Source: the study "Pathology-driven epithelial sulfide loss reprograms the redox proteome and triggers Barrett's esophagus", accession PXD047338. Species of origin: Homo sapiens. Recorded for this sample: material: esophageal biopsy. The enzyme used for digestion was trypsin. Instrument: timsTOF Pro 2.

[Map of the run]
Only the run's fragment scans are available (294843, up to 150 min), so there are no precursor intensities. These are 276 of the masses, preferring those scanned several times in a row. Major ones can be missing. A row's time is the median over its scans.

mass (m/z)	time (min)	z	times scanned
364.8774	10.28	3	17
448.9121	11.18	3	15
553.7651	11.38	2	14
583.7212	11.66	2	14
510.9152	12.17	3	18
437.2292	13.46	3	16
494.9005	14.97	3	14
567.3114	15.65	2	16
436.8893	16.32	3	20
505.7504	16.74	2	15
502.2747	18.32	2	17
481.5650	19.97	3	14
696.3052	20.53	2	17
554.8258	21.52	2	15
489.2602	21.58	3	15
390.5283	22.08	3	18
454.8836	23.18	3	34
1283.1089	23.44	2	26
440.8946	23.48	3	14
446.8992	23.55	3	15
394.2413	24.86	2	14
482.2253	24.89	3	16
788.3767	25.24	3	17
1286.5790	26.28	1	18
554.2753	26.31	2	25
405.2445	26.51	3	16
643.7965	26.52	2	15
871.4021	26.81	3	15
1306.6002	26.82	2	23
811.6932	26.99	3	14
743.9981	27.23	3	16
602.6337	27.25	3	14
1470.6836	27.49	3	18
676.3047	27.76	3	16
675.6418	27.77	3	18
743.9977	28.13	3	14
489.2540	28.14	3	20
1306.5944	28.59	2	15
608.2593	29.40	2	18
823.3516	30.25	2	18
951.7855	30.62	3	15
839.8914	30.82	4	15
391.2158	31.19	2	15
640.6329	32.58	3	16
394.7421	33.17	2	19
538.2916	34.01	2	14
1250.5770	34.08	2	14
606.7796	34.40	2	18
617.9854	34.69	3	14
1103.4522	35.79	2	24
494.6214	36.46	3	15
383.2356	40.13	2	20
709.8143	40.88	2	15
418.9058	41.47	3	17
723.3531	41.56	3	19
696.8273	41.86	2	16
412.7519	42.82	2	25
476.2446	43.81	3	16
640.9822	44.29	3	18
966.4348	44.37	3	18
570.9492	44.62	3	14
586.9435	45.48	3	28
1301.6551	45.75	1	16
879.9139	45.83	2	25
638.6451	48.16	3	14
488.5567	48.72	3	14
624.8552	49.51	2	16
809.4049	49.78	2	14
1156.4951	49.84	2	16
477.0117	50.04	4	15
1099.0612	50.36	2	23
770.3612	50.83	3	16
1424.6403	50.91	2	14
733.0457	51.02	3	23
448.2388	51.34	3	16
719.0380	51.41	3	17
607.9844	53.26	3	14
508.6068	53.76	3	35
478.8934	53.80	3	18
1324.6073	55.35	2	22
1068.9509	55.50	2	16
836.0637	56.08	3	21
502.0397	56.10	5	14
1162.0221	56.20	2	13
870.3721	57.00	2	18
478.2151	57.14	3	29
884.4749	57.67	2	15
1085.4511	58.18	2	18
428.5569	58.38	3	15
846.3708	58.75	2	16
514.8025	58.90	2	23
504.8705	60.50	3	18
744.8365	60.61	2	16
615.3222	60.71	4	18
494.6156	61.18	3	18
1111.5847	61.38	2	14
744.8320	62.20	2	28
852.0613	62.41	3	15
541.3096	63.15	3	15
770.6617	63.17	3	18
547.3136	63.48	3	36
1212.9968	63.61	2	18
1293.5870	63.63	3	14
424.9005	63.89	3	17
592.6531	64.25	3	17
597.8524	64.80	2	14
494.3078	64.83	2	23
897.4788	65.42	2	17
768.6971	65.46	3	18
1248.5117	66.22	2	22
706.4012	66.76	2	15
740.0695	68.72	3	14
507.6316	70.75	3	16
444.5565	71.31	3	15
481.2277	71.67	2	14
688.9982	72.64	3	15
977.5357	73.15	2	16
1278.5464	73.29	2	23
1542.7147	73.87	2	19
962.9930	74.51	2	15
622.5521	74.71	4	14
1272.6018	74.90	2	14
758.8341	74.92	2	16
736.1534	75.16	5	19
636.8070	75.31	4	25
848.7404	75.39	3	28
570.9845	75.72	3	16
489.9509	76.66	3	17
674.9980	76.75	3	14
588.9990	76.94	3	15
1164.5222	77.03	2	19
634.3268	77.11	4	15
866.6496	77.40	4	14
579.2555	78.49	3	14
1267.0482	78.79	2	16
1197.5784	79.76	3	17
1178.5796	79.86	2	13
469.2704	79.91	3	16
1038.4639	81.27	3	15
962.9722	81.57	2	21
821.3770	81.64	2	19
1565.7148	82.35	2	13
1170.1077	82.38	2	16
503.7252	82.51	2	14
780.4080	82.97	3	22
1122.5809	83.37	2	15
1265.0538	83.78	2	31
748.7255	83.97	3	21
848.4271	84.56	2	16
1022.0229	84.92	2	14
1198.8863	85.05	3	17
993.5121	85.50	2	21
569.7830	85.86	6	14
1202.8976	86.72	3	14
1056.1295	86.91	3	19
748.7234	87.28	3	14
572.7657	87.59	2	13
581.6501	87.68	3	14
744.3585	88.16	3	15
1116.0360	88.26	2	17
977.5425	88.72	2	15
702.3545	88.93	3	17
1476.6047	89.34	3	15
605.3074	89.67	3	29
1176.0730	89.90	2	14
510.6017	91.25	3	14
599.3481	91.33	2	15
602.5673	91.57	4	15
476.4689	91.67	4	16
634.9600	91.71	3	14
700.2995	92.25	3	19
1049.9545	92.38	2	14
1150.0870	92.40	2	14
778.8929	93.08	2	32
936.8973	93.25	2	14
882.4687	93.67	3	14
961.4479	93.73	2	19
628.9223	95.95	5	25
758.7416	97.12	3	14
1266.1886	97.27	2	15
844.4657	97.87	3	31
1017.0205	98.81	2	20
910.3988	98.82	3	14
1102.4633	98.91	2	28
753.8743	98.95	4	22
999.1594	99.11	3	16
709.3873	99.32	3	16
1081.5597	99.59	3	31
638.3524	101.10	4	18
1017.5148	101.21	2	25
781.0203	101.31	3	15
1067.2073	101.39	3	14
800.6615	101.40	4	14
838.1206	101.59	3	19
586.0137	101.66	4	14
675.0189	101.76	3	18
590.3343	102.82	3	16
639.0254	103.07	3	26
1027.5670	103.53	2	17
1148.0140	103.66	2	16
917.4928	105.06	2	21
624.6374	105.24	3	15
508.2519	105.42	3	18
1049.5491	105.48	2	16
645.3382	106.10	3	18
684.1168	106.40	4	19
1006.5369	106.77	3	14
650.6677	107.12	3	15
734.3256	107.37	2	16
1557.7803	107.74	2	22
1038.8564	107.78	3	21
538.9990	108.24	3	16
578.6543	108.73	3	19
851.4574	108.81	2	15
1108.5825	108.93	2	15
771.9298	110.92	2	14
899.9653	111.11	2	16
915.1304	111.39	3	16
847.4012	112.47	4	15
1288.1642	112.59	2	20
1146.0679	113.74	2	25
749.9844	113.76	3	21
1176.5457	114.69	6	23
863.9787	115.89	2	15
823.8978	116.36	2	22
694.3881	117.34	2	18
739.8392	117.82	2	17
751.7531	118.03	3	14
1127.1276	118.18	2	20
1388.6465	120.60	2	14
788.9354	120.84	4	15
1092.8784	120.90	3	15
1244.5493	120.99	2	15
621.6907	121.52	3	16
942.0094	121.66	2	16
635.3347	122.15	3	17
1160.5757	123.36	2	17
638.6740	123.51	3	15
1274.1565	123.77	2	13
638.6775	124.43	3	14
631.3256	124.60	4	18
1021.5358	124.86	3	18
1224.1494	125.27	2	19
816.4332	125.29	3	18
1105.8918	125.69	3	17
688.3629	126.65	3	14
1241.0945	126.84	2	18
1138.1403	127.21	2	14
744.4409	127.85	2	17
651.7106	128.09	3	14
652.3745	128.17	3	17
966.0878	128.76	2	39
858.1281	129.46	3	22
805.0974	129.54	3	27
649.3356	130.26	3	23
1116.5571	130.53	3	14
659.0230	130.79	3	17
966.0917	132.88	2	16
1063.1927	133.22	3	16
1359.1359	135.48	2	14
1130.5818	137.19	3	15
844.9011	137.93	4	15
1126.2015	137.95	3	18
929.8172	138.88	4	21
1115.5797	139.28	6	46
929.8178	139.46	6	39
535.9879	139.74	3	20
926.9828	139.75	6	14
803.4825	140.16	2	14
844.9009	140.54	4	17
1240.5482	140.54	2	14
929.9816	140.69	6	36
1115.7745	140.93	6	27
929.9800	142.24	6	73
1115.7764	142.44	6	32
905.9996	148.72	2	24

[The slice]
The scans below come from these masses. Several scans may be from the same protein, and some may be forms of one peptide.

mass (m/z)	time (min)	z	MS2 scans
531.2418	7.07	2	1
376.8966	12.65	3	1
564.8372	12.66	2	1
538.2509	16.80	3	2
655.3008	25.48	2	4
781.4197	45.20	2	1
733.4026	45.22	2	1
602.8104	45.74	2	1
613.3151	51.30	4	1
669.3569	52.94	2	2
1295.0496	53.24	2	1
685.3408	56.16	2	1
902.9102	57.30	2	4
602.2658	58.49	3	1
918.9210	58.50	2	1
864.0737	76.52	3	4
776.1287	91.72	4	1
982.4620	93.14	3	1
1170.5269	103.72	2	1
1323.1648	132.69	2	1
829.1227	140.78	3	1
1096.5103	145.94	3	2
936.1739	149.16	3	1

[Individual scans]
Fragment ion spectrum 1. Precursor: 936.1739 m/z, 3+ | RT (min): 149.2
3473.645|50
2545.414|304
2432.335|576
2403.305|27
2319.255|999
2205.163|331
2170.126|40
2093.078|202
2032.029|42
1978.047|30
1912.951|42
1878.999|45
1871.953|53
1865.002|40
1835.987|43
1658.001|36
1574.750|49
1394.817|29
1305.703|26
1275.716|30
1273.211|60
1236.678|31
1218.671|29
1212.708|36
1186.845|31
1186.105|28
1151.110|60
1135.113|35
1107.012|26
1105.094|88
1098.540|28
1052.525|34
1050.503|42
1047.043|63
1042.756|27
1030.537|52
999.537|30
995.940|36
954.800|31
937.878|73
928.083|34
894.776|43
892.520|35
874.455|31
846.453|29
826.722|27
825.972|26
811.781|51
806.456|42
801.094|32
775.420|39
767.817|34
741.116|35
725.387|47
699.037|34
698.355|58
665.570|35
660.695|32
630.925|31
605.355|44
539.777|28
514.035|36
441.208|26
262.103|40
What each peak is:
262.10: y2 +QD
605.36: b5
1879.00: b17
1978.05: b18 +V
2093.08: b19 +D
1047.04: b19++
2319.26: b21 +II
2432.34: b22 +L
2545.41: b23 +L
1273.21: b23++
1394.82: b13-H2O
1151.11: b21-H2O++
Top hit: KIVTYPGELLLQGVHDDVDIILLQD (good, 90%)
From: Costars family protein ABRACL (ABRACL, Q9P1F3)

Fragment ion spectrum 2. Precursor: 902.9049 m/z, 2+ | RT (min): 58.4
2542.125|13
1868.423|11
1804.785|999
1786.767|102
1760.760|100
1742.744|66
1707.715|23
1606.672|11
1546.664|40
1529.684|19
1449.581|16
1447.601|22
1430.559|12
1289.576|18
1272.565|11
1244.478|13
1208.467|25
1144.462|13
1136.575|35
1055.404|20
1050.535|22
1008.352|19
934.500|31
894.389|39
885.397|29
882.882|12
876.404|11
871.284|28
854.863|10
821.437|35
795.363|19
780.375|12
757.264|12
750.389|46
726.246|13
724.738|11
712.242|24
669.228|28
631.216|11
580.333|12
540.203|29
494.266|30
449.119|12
What each peak is:
494.27: y4
750.39: y6 +QQ
821.44: y7 +A
934.50: y8 +L
1136.58: y10 +SD
1289.58: y11 +E[Cation:Al]
669.23: b6
871.28: b8 +SD
1055.40: b10 +LA
1272.57: y11-NH3
894.39: p-NH3++
1804.79: p
Top hit: VDATEESDLAQQYGVR, carrying an aluminium ion in place of three protons (+23.958 Da) at an undetermined site (tentative, 40%)
From: Protein disulfide-isomerase (P4HB, P07237), if the peptide is right

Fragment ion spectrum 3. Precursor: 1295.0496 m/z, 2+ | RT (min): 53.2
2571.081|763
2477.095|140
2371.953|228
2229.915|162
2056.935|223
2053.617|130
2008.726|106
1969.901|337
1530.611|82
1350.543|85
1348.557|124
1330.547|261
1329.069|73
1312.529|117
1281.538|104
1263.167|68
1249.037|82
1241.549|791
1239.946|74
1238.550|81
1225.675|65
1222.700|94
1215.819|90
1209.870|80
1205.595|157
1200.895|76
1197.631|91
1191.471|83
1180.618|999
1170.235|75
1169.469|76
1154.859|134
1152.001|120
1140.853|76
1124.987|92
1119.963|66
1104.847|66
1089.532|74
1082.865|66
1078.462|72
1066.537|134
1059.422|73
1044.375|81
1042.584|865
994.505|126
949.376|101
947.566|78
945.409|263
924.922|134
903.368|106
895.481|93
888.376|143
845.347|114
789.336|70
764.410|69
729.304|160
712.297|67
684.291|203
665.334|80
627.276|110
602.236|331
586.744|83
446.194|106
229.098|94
What each peak is:
627.28: y5
684.29: y6 +G
888.38: y8 +GF
945.41: y9 +G
1241.55: y12 +PAQ
1238.55: y26++
446.19: b5
845.35: b10
1348.56: b15
2371.95: y25-NH3
602.24: b7-H2O
1330.55: b15-H2O
Top hit: [Acetyl]-ASSASSSPAGTEDSAPAQGGFGSDYSR (good, 90%)
From: Isoform 3 of Ankyrin-3 (ANK3, Q12955-5)

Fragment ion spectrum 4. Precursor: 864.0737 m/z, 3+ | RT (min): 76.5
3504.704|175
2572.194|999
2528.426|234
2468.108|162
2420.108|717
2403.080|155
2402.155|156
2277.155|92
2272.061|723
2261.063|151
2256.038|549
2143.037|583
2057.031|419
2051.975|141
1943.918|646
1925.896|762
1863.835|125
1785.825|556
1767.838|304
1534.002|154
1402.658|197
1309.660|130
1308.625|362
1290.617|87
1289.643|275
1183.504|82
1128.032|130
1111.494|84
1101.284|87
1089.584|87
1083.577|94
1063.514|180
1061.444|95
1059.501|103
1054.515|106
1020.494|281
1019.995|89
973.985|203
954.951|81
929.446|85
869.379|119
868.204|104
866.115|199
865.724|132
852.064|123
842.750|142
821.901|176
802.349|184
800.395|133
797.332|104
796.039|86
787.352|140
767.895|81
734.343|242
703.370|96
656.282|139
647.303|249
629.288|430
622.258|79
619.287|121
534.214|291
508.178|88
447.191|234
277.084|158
What each peak is: -
Top hit: no peptide assigned

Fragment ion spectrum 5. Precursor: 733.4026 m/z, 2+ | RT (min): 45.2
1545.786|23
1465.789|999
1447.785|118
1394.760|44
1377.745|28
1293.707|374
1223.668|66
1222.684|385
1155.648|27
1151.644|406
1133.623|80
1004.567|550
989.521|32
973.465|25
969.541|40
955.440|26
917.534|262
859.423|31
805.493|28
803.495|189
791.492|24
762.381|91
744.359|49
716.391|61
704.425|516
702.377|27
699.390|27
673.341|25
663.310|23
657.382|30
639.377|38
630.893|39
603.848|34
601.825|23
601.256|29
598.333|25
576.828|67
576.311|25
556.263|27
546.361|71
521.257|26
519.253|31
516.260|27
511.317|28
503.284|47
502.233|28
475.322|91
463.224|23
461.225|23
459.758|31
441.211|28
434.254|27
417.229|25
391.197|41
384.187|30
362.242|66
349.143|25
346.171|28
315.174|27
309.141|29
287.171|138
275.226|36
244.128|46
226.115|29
What each peak is:
362.24: y3 +SKK
475.32: y4 +I
546.36: y5 +A
704.43: y7 +GT
803.50: y8 +V
917.53: y9 +N
1004.57: y10 +S
1151.64: y11 +F
1222.68: y12 +A
1293.71: y13 +A
1394.76: y14 +T
244.13: b3 +ATA
663.31: b7
762.38: b8 +V
1133.62: y11-H2O
1377.75: y14-NH3
226.12: b3-H2O
744.36: b8-H2O
973.47: b11-H2O
1465.79: p
391.20: internal-TAAF
Top hit: ATAAFSNVGTAISKK (firm, 99%)
From: Tumor protein D53 (TPD52L1, Q16890)

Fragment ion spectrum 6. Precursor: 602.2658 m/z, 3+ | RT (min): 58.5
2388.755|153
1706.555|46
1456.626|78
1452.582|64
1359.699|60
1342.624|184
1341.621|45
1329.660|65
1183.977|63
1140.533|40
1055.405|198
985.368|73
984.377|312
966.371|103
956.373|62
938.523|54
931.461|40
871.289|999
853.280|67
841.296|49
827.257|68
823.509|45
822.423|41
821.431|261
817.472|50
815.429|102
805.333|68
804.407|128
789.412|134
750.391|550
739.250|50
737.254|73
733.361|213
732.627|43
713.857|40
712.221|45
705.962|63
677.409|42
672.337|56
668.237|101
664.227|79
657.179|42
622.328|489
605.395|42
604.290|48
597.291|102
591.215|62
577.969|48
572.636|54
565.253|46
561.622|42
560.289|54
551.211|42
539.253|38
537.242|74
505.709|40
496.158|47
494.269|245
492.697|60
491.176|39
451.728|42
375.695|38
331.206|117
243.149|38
What each peak is:
331.21: y3 +GVR
494.27: y4 +Y
622.33: y5 +Q
750.39: y6 +Q
375.70: y6++
821.43: y7 +A
537.24: y9++ +D[Cation:Al]L
871.29: b8
984.38: b9 +L
1055.41: b10 +A
733.36: y6-NH3
804.41: y7-NH3
853.28: b8-H2O
966.37: b9-H2O
956.37: a9
Top hit: VDATEESDLAQQYGVR + an aluminium ion in place of three protons (+23.958 Da) (site open) (tentative, 40%)
From: Protein disulfide-isomerase (P4HB, P07237), if the peptide is right

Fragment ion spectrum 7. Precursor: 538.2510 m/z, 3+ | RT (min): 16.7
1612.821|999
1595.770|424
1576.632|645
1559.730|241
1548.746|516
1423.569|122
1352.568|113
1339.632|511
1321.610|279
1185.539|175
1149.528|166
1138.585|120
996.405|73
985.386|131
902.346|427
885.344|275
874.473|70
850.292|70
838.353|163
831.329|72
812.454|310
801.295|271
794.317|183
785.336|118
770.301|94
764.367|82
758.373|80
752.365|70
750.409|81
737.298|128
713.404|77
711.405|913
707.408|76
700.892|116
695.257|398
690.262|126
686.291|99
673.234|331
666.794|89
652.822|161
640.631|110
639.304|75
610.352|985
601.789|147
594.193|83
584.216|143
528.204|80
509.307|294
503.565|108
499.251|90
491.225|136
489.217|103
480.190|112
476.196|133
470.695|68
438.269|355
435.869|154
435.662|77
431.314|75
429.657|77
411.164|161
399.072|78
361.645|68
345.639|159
What each peak is:
438.27: y3 +YKK
509.31: y4 +A
610.35: y5 +T
711.41: y6 +T
812.45: y7 +T
601.79: y10++ +DM[Oxidation]Q
1339.63: y11 +H
673.23: b5
801.30: b6 +Q
902.35: b7 +T
1185.54: y10-NH3
1321.61: y11-H2O
737.30: b6-CH4SO
985.39: b8-H2O
Top hit: SWHDM[Oxidation]QTTTAYKK (firm, 99%)
From: Tumor protein D53 (TPD52L1, Q16890)

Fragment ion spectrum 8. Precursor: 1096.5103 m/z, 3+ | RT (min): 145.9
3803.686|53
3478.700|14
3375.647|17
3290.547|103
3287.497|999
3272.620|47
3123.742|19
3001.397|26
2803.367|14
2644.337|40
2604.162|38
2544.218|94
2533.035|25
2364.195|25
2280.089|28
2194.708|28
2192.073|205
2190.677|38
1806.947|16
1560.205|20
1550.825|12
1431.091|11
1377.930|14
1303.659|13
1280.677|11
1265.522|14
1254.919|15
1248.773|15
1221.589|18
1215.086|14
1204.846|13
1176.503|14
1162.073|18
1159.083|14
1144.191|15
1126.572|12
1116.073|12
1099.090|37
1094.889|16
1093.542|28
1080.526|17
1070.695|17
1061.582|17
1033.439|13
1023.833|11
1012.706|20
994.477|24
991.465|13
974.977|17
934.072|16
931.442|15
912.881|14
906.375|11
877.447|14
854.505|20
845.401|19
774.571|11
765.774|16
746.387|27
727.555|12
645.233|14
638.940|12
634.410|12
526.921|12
What each peak is:
1093.54: y19++
1215.09: y21++ +NE
2544.22: y22 +D
645.23: b6
1033.44: b19++
3287.50: p
Top hit: VADEDDVDNEEAALLHEEATM[Oxidation]TIEELLTR (tentative, 60%)
From: Protein phosphatase 1G (PPM1G, O15355), if the peptide is right

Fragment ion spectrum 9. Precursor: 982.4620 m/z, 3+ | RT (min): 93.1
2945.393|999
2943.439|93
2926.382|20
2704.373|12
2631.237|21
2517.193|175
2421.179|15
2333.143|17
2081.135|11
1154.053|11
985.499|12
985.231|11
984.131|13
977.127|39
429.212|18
What each peak is:
2517.19: y26
2631.24: y27 +N
429.21: b5
2945.39: p
Top hit: VGGTNPNGGSFEEVLSSTAHASAQSLAGGSR (tentative, 60%)
From: Tumor protein D53 (TPD52L1, Q16890), if the peptide is right

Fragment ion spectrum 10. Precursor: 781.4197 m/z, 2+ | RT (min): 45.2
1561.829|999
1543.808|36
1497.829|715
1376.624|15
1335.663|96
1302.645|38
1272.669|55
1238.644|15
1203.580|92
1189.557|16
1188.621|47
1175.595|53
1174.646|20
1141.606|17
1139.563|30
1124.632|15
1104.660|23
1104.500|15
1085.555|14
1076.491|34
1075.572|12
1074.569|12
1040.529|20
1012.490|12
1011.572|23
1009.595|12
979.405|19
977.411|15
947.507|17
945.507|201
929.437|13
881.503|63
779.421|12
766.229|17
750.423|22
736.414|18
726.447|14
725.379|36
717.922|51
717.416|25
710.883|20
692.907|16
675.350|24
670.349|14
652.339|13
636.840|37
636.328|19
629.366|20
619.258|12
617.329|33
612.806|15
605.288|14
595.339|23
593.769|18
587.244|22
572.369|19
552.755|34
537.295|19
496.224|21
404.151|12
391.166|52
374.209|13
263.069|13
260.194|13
What each peak is:
260.19: y2 +LK
572.37: y5 +NVV
945.51: y8 +PEM[Oxidation]
537.30: y9++ +K
1188.62: y10 +D
1335.66: y11 +M[Oxidation]
374.21: b3 +ILM[Oxidation]
617.33: b5 +DK
1104.50: b9
552.76: b9++
1203.58: b10 +V
1302.65: b11 +V
881.50: y8-CH4SO
1009.60: y9-CH4SO
1124.63: y10-CH4SO
779.42: b7-CH4SO
1139.56: b10-CH4SO
593.77: b10-NH3++
1238.64: b11-CH4SO
1561.83: p
Top hit: ILM[Oxidation]DKPEM[Oxidation]NVVLK (firm, 99%)
From: Puromycin-sensitive aminopeptidase (NPEPPS, P55786)

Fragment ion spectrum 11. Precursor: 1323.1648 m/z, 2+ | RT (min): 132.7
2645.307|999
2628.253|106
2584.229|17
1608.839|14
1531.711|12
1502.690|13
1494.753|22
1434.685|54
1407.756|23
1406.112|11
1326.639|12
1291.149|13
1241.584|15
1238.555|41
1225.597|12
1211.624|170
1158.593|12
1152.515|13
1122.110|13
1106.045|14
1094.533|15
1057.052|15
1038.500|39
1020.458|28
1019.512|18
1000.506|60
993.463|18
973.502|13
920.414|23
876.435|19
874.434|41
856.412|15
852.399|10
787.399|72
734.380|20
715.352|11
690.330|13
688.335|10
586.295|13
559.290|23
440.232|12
What each peak is:
586.30: y4
1000.51: y8
1211.62: y10 +PN
1407.76: y12 +PV
1494.75: y13 +S
1608.84: y15 +GG
559.29: b5
688.34: b6 +E
787.40: b7 +V
874.43: b8 +S
1094.53: b10 +YG
1238.56: b12 +GS
1434.69: b14 +PV
715.35: y5-H2O
856.41: b8-H2O
973.50: b9-CH4SO
1020.46: b9-NH3
1291.15: p-CH4SO++
2645.31: p
Top hit: GQM[Oxidation]LLEVSYGGSPVPNPGIFFTYR (good, 90%)
From: Plexin-B2 (PLXNB2, O15031)

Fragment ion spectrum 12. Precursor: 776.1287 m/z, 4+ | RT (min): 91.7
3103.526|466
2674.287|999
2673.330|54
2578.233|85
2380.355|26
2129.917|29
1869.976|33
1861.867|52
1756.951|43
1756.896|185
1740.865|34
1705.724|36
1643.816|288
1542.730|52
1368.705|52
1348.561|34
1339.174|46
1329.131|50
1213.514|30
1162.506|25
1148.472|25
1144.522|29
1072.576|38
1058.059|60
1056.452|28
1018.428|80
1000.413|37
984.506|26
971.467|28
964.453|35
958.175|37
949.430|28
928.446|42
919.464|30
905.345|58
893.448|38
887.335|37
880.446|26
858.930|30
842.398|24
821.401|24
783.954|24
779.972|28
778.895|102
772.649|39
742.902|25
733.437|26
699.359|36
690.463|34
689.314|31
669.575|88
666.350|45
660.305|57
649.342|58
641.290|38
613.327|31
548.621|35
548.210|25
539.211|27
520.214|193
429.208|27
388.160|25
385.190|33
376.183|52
What each peak is:
649.34: y13++
1368.71: y14 +A
778.90: y16++ +ST
1643.82: y17 +S
1756.90: y18 +L
821.40: y25+++
429.21: b5
984.51: y20-NH3++
Top hit: VGGTNPNGGSFEEVLSSTAHASAQSLAGGSRR (good, 90%)
From: Tumor protein D53 (TPD52L1, Q16890)

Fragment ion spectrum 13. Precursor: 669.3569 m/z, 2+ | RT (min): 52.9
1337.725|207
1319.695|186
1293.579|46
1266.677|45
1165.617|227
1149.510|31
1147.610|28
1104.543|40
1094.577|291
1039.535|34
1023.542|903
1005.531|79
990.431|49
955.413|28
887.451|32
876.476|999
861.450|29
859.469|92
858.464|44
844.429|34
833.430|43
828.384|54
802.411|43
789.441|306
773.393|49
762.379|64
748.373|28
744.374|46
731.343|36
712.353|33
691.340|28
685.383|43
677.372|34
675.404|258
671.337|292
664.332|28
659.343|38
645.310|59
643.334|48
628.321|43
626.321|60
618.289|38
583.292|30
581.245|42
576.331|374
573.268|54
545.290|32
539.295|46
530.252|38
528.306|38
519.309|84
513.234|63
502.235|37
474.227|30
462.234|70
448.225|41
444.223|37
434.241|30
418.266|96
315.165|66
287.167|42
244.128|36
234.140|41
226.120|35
Against scan 5, the neutral mass is about 128.09 Da lighter. The peaks in common include scan 5's b3 and b8. Moved by the same mass: scan 5's y5 to 418.27 (y4 here), y7 to 576.33 (y6 here), y8 to 675.40 (y7 here), y9 to 789.44 (y8 here), y10 to 876.48 (y9 here).
What each peak is:
418.27: y4
519.31: y5 +T
576.33: y6 +G
675.40: y7 +V
789.44: y8 +N
876.48: y9 +S
1023.54: y10 +F
1094.58: y11 +A
1165.62: y12 +A
1266.68: y13 +T
244.13: b3 +ATA
315.17: b4 +A
462.23: b5 +F
762.38: b8 +SNV
858.46: y9-H2O
1005.53: y10-H2O
1147.61: y12-H2O
226.12: b3-H2O
444.22: b5-H2O
744.37: b8-H2O
434.24: a5
Top hit: ATAAFSNVGTAISK (firm, 99%)
From: Tumor protein D53 (TPD52L1, Q16890)

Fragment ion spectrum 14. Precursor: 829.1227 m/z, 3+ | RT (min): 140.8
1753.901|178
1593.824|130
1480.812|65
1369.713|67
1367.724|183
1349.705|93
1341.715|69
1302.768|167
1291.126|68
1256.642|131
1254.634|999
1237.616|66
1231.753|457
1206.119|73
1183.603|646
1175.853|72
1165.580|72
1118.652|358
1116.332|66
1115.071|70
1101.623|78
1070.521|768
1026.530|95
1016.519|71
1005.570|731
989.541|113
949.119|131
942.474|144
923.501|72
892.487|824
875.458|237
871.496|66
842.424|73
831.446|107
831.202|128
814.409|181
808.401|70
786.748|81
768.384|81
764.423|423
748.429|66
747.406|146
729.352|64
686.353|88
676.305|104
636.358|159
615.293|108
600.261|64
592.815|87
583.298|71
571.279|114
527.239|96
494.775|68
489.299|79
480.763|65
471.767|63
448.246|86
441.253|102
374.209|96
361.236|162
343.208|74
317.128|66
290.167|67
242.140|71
What each peak is:
489.30: y4
764.42: y6 +QF
892.49: y7 +Q
1005.57: y8 +L
1118.65: y9 +L
1231.75: y10 +L
1302.77: y11 +A
686.35: b7
814.41: b8 +Q
942.47: b9 +Q
1070.52: b10 +Q
1183.60: b11 +L
1254.63: b12 +A
1367.72: b13 +L
1480.81: b14 +L
747.41: y6-NH3
374.21: y6-NH3++
875.46: y7-NH3
494.78: y8-NH3++
1101.62: y9-NH3
1165.58: b11-H2O
1237.62: b12-NH3
1349.71: b13-H2O
Top hit: AALSSQQQQQLALLLQQFQTLK (firm, 99%)
From: GRB10-interacting GYF protein 2 (GIGYF2, Q6Y7W6)

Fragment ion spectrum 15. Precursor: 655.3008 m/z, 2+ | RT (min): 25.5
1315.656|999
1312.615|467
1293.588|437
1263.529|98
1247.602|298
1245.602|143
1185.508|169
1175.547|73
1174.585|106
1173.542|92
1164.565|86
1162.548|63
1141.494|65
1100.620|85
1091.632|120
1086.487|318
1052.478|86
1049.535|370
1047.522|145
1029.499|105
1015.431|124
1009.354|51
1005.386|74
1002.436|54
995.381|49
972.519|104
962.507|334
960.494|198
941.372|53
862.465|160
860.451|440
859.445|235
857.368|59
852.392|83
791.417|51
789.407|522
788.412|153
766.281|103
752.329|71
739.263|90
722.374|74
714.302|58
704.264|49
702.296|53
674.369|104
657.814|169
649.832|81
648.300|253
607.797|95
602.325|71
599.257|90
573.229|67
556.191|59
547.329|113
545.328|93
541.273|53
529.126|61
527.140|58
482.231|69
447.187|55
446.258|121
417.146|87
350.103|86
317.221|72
What each peak is:
317.22: y3 +AVK
446.26: y4 +E
545.33: y5 +V
674.37: y6 +E
788.41: y7 +N
859.45: y8 +A
960.49: y9 +T
1047.52: y10 +S
1162.55: y11 +D
350.10: b3 +M[Oxidation]DS
1029.50: y10-H2O
Top hit: M[Oxidation]DSTANEVEAVK (good, 90%)
From: Protein disulfide-isomerase (P4HB, P07237)

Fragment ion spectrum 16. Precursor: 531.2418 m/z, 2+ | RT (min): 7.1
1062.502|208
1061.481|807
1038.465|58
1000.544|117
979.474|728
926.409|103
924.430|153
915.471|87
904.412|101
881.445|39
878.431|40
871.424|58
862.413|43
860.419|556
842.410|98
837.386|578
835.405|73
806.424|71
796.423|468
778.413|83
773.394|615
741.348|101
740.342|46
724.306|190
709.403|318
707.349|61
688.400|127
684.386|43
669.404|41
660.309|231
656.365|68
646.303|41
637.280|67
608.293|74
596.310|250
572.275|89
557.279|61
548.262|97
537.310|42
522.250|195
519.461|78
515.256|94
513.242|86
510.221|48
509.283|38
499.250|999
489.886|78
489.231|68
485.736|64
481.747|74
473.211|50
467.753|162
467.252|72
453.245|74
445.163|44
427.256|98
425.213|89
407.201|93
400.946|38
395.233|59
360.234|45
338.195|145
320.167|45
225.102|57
What each peak is:
637.28: y5
724.31: y6 +S
837.39: y7 +I
924.43: y8 +S
225.10: b2 +HS
425.21: b4 +IS
740.34: b7 +M[Oxidation]PA
473.21: y4-NH3
660.31: y6-CH4SO
773.39: y7-CH4SO
320.17: b3-H2O
407.20: b4-H2O
499.25: p-CH4SO++
522.25: p-H2O++
1061.48: p
Top hit: HSISM[Oxidation]PAM[Oxidation]R (firm, 99%)
From: Tumor protein D53 (TPD52L1, Q16890) (or a close relative)

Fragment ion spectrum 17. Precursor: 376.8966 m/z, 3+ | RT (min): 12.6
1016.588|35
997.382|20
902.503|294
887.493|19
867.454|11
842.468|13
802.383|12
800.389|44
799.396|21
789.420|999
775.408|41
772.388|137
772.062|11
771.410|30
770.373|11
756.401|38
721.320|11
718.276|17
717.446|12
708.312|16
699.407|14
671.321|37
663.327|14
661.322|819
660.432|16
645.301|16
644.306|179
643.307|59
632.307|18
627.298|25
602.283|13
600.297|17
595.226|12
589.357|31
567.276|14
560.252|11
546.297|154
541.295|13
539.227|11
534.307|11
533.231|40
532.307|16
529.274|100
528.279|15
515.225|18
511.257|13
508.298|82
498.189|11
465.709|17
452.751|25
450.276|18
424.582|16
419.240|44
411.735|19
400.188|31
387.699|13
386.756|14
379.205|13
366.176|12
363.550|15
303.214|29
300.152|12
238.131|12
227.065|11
What each peak is:
546.30: y5
661.32: y6 +D
902.50: y8 +KL
508.30: y9++ +L
528.28: y5-H2O
529.27: y5-NH3
643.31: y6-H2O
644.31: y6-NH3
756.40: y7-H2O
Top hit: LLKLDVNASR (good, 85%)
From: Putative RRN3-like protein RRN3P2 (RRN3P2, A6NIE6) (or a close relative)

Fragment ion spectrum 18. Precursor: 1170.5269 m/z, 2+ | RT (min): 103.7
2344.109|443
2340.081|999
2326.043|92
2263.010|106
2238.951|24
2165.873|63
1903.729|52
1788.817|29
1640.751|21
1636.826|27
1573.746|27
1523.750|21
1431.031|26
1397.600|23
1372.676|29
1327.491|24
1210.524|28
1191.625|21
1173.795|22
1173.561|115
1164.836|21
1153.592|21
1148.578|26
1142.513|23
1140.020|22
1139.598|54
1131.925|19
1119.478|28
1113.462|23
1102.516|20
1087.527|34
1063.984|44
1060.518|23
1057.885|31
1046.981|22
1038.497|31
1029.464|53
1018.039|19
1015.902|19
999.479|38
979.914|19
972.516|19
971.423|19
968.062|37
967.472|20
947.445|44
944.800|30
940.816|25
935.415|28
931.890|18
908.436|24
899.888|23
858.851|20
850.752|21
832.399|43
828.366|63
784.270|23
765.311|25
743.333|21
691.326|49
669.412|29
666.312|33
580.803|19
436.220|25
What each peak is: -
Top hit: not identified

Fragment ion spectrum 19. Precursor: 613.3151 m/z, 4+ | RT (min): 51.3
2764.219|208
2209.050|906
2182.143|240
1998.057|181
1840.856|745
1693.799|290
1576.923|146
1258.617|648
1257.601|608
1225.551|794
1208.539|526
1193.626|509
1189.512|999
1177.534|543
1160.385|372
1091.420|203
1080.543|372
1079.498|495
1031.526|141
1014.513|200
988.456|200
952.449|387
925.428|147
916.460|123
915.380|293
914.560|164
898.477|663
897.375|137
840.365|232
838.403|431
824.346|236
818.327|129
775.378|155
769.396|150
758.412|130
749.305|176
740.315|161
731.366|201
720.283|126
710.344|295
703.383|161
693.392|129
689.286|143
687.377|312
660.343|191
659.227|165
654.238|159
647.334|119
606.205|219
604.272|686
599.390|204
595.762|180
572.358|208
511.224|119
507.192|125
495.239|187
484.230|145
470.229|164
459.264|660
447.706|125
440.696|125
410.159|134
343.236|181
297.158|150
What each peak is:
343.24: y3 +PVK
599.39: y5 +KQ
1031.53: y8 +DW[Oxidation]D
1257.60: y10 +PE
2209.05: y18
1080.54: b9
1193.63: b10 +L
898.48: y7-H2O
459.26: b4-NH3
572.36: b5-NH3
495.24: internal-PHLM[Oxidation]
659.23: internal-PEDW[Oxidation]D
Top hit: IKPHLM[Oxidation]SQELPEDW[Oxidation]DKQPVK (speculative, 35%)
From: Protein disulfide-isomerase (P4HB, P07237), if the peptide is right

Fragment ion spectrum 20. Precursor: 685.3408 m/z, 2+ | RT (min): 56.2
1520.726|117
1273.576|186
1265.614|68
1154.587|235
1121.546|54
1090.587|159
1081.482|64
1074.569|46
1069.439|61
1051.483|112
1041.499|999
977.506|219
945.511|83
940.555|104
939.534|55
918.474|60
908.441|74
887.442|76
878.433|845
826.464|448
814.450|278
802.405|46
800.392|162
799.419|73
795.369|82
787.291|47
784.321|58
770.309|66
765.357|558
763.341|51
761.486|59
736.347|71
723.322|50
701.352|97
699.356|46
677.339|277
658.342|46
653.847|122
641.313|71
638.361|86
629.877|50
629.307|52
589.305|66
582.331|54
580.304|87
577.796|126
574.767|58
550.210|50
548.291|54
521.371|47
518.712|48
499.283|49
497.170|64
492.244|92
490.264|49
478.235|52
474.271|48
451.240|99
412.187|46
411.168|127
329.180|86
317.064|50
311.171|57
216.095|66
What each peak is:
490.26: y4
765.36: y6 +QM[Oxidation]
878.43: y7 +L
1041.50: y8 +Y
1154.59: y9 +L
577.80: y9++
216.10: b2 +NT
329.18: b3 +L
492.24: b4 +Y
701.35: y6-CH4SO
977.51: y8-CH4SO
1090.59: y9-CH4SO
311.17: b3-H2O
Top hit: NTLYLQM[Oxidation]N[Deamidated]SLR (good, 85%)
From: Immunoglobulin heavy variable 3-30-5 (IGHV3-30-5, P0DP03) (or a close relative)

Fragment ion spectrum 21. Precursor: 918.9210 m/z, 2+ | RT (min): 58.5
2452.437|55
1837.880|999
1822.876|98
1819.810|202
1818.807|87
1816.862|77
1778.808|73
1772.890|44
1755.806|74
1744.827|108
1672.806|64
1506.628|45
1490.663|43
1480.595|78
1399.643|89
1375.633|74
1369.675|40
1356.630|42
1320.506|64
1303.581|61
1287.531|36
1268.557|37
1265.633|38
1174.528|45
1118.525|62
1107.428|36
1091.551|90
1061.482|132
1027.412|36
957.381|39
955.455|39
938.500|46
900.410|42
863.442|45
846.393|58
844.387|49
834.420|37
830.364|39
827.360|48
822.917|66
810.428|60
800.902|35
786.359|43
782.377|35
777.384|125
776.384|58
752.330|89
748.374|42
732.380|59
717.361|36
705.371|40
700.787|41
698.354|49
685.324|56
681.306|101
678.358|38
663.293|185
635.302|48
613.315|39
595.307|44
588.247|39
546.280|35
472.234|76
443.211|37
What each peak is:
752.33: y7
1027.41: y9 +QM[Oxidation]
1303.58: y11 +YL
810.43: b6
938.50: b7 +Q
1399.64: b11
Top hit: LYKEYLQM[Oxidation]AQN[Deamidated]GSFQ (tentative, 50%)
From: Cysteine--tRNA ligase, cytoplasmic (CARS1, P49589), if the peptide is right

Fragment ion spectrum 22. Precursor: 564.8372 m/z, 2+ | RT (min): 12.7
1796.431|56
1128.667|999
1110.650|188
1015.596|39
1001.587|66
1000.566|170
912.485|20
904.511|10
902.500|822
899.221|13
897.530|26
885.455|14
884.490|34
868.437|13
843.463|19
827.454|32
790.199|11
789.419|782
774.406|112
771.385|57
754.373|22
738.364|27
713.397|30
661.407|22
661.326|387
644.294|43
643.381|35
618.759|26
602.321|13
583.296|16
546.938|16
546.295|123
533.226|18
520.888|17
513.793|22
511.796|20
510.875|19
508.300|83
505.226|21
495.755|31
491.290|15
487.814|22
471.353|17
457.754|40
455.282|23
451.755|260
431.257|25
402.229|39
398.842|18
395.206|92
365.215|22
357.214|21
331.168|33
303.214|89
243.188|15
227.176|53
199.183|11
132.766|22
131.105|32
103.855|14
Same neutral mass as scan 17, at another charge and at about the same time. Shared peaks include that scan's y5, y6, y8 and y9++.
What each peak is:
546.30: y5
661.33: y6 +D
331.17: y6++
774.41: y7 +L
902.50: y8 +K
451.76: y8++
1015.60: y9 +L
508.30: y9++
227.18: b2 +LL
644.29: y6-NH3
884.49: y8-H2O
199.18: a2
1128.67: p
357.21: internal-KLD
Top hit: LLKLDVNASR (firm, 98%)
From: Putative RRN3-like protein RRN3P2 (RRN3P2, A6NIE6) (or a close relative)

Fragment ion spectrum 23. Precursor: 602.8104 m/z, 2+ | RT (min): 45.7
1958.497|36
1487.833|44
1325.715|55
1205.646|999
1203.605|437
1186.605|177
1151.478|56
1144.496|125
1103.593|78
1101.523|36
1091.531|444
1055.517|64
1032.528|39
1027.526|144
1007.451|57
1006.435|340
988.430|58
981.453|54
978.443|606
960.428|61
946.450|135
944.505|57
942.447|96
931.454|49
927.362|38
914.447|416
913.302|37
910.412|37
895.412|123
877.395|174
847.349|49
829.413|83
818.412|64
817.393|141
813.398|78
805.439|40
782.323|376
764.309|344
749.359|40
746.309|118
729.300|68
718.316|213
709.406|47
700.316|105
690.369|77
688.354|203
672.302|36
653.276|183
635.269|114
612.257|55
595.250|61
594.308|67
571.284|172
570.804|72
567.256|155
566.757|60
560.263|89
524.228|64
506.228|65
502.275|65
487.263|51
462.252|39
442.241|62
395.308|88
What each peak is: -
Top hit: unidentified

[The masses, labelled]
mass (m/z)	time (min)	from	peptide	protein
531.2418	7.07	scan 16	HSISM[Oxidation]PAM[Oxidation]R	TPD52L1 (or a close relative)
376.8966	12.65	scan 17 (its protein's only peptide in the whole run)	LLKLDVNASR	RRN3P2 (or a close relative) (rests on one peptide)
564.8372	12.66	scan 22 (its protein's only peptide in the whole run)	LLKLDVNASR	RRN3P2 (or a close relative) (rests on one peptide)
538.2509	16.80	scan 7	SWHDM[Oxidation]QTTTAYKK	TPD52L1
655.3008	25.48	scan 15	M[Oxidation]DSTANEVEAVK	P4HB
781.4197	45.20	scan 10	ILM[Oxidation]DKPEM[Oxidation]NVVLK	NPEPPS
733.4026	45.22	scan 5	ATAAFSNVGTAISKK	TPD52L1
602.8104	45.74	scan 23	unlabelled	-
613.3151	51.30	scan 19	IKPHLM[Oxidation]SQELPEDW[Oxidation]DKQPVK (only a guess)	P4HB, if the peptide is right
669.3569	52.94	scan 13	ATAAFSNVGTAISK	TPD52L1
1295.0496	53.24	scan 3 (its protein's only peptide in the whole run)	[Acetyl]-ASSASSSPAGTEDSAPAQGGFGSDYSR	ANK3 (rests on one peptide)
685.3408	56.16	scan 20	NTLYLQM[Oxidation]N[Deamidated]SLR	IGHV3-30-5 (or a close relative)
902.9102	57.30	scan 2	VDATEESDLAQQYGVR, carrying an aluminium ion in place of three protons (+23.958 Da) at an undetermined site (only a guess)	P4HB, if the peptide is right
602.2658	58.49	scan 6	VDATEESDLAQQYGVR and an aluminium ion in place of three protons (+23.958 Da), position not fixed by the fragments (only a guess)	P4HB, if the peptide is right
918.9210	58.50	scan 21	LYKEYLQM[Oxidation]AQN[Deamidated]GSFQ (uncertain)	CARS1, if the peptide is right
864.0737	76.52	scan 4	unlabelled	-
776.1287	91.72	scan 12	VGGTNPNGGSFEEVLSSTAHASAQSLAGGSRR	TPD52L1
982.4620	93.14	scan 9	VGGTNPNGGSFEEVLSSTAHASAQSLAGGSR (uncertain)	TPD52L1, if the peptide is right
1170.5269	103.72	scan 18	unlabelled	-
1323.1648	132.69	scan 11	GQM[Oxidation]LLEVSYGGSPVPNPGIFFTYR	PLXNB2
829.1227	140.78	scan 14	AALSSQQQQQLALLLQQFQTLK	GIGYF2
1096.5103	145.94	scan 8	VADEDDVDNEEAALLHEEATM[Oxidation]TIEELLTR (uncertain)	PPM1G, if the peptide is right
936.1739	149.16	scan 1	KIVTYPGELLLQGVHDDVDIILLQD	ABRACL

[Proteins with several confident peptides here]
- Scans 5, 7, 12, 13 and 16: 5 peptides of Tumor protein D53 (TPD52L1, Q16890). These scans cover residues 86-98, 110-124, 134-142 and 165-196 of its 204 residues. 1 of the peptides could also come from a close relative. Scan 9 may belong here too.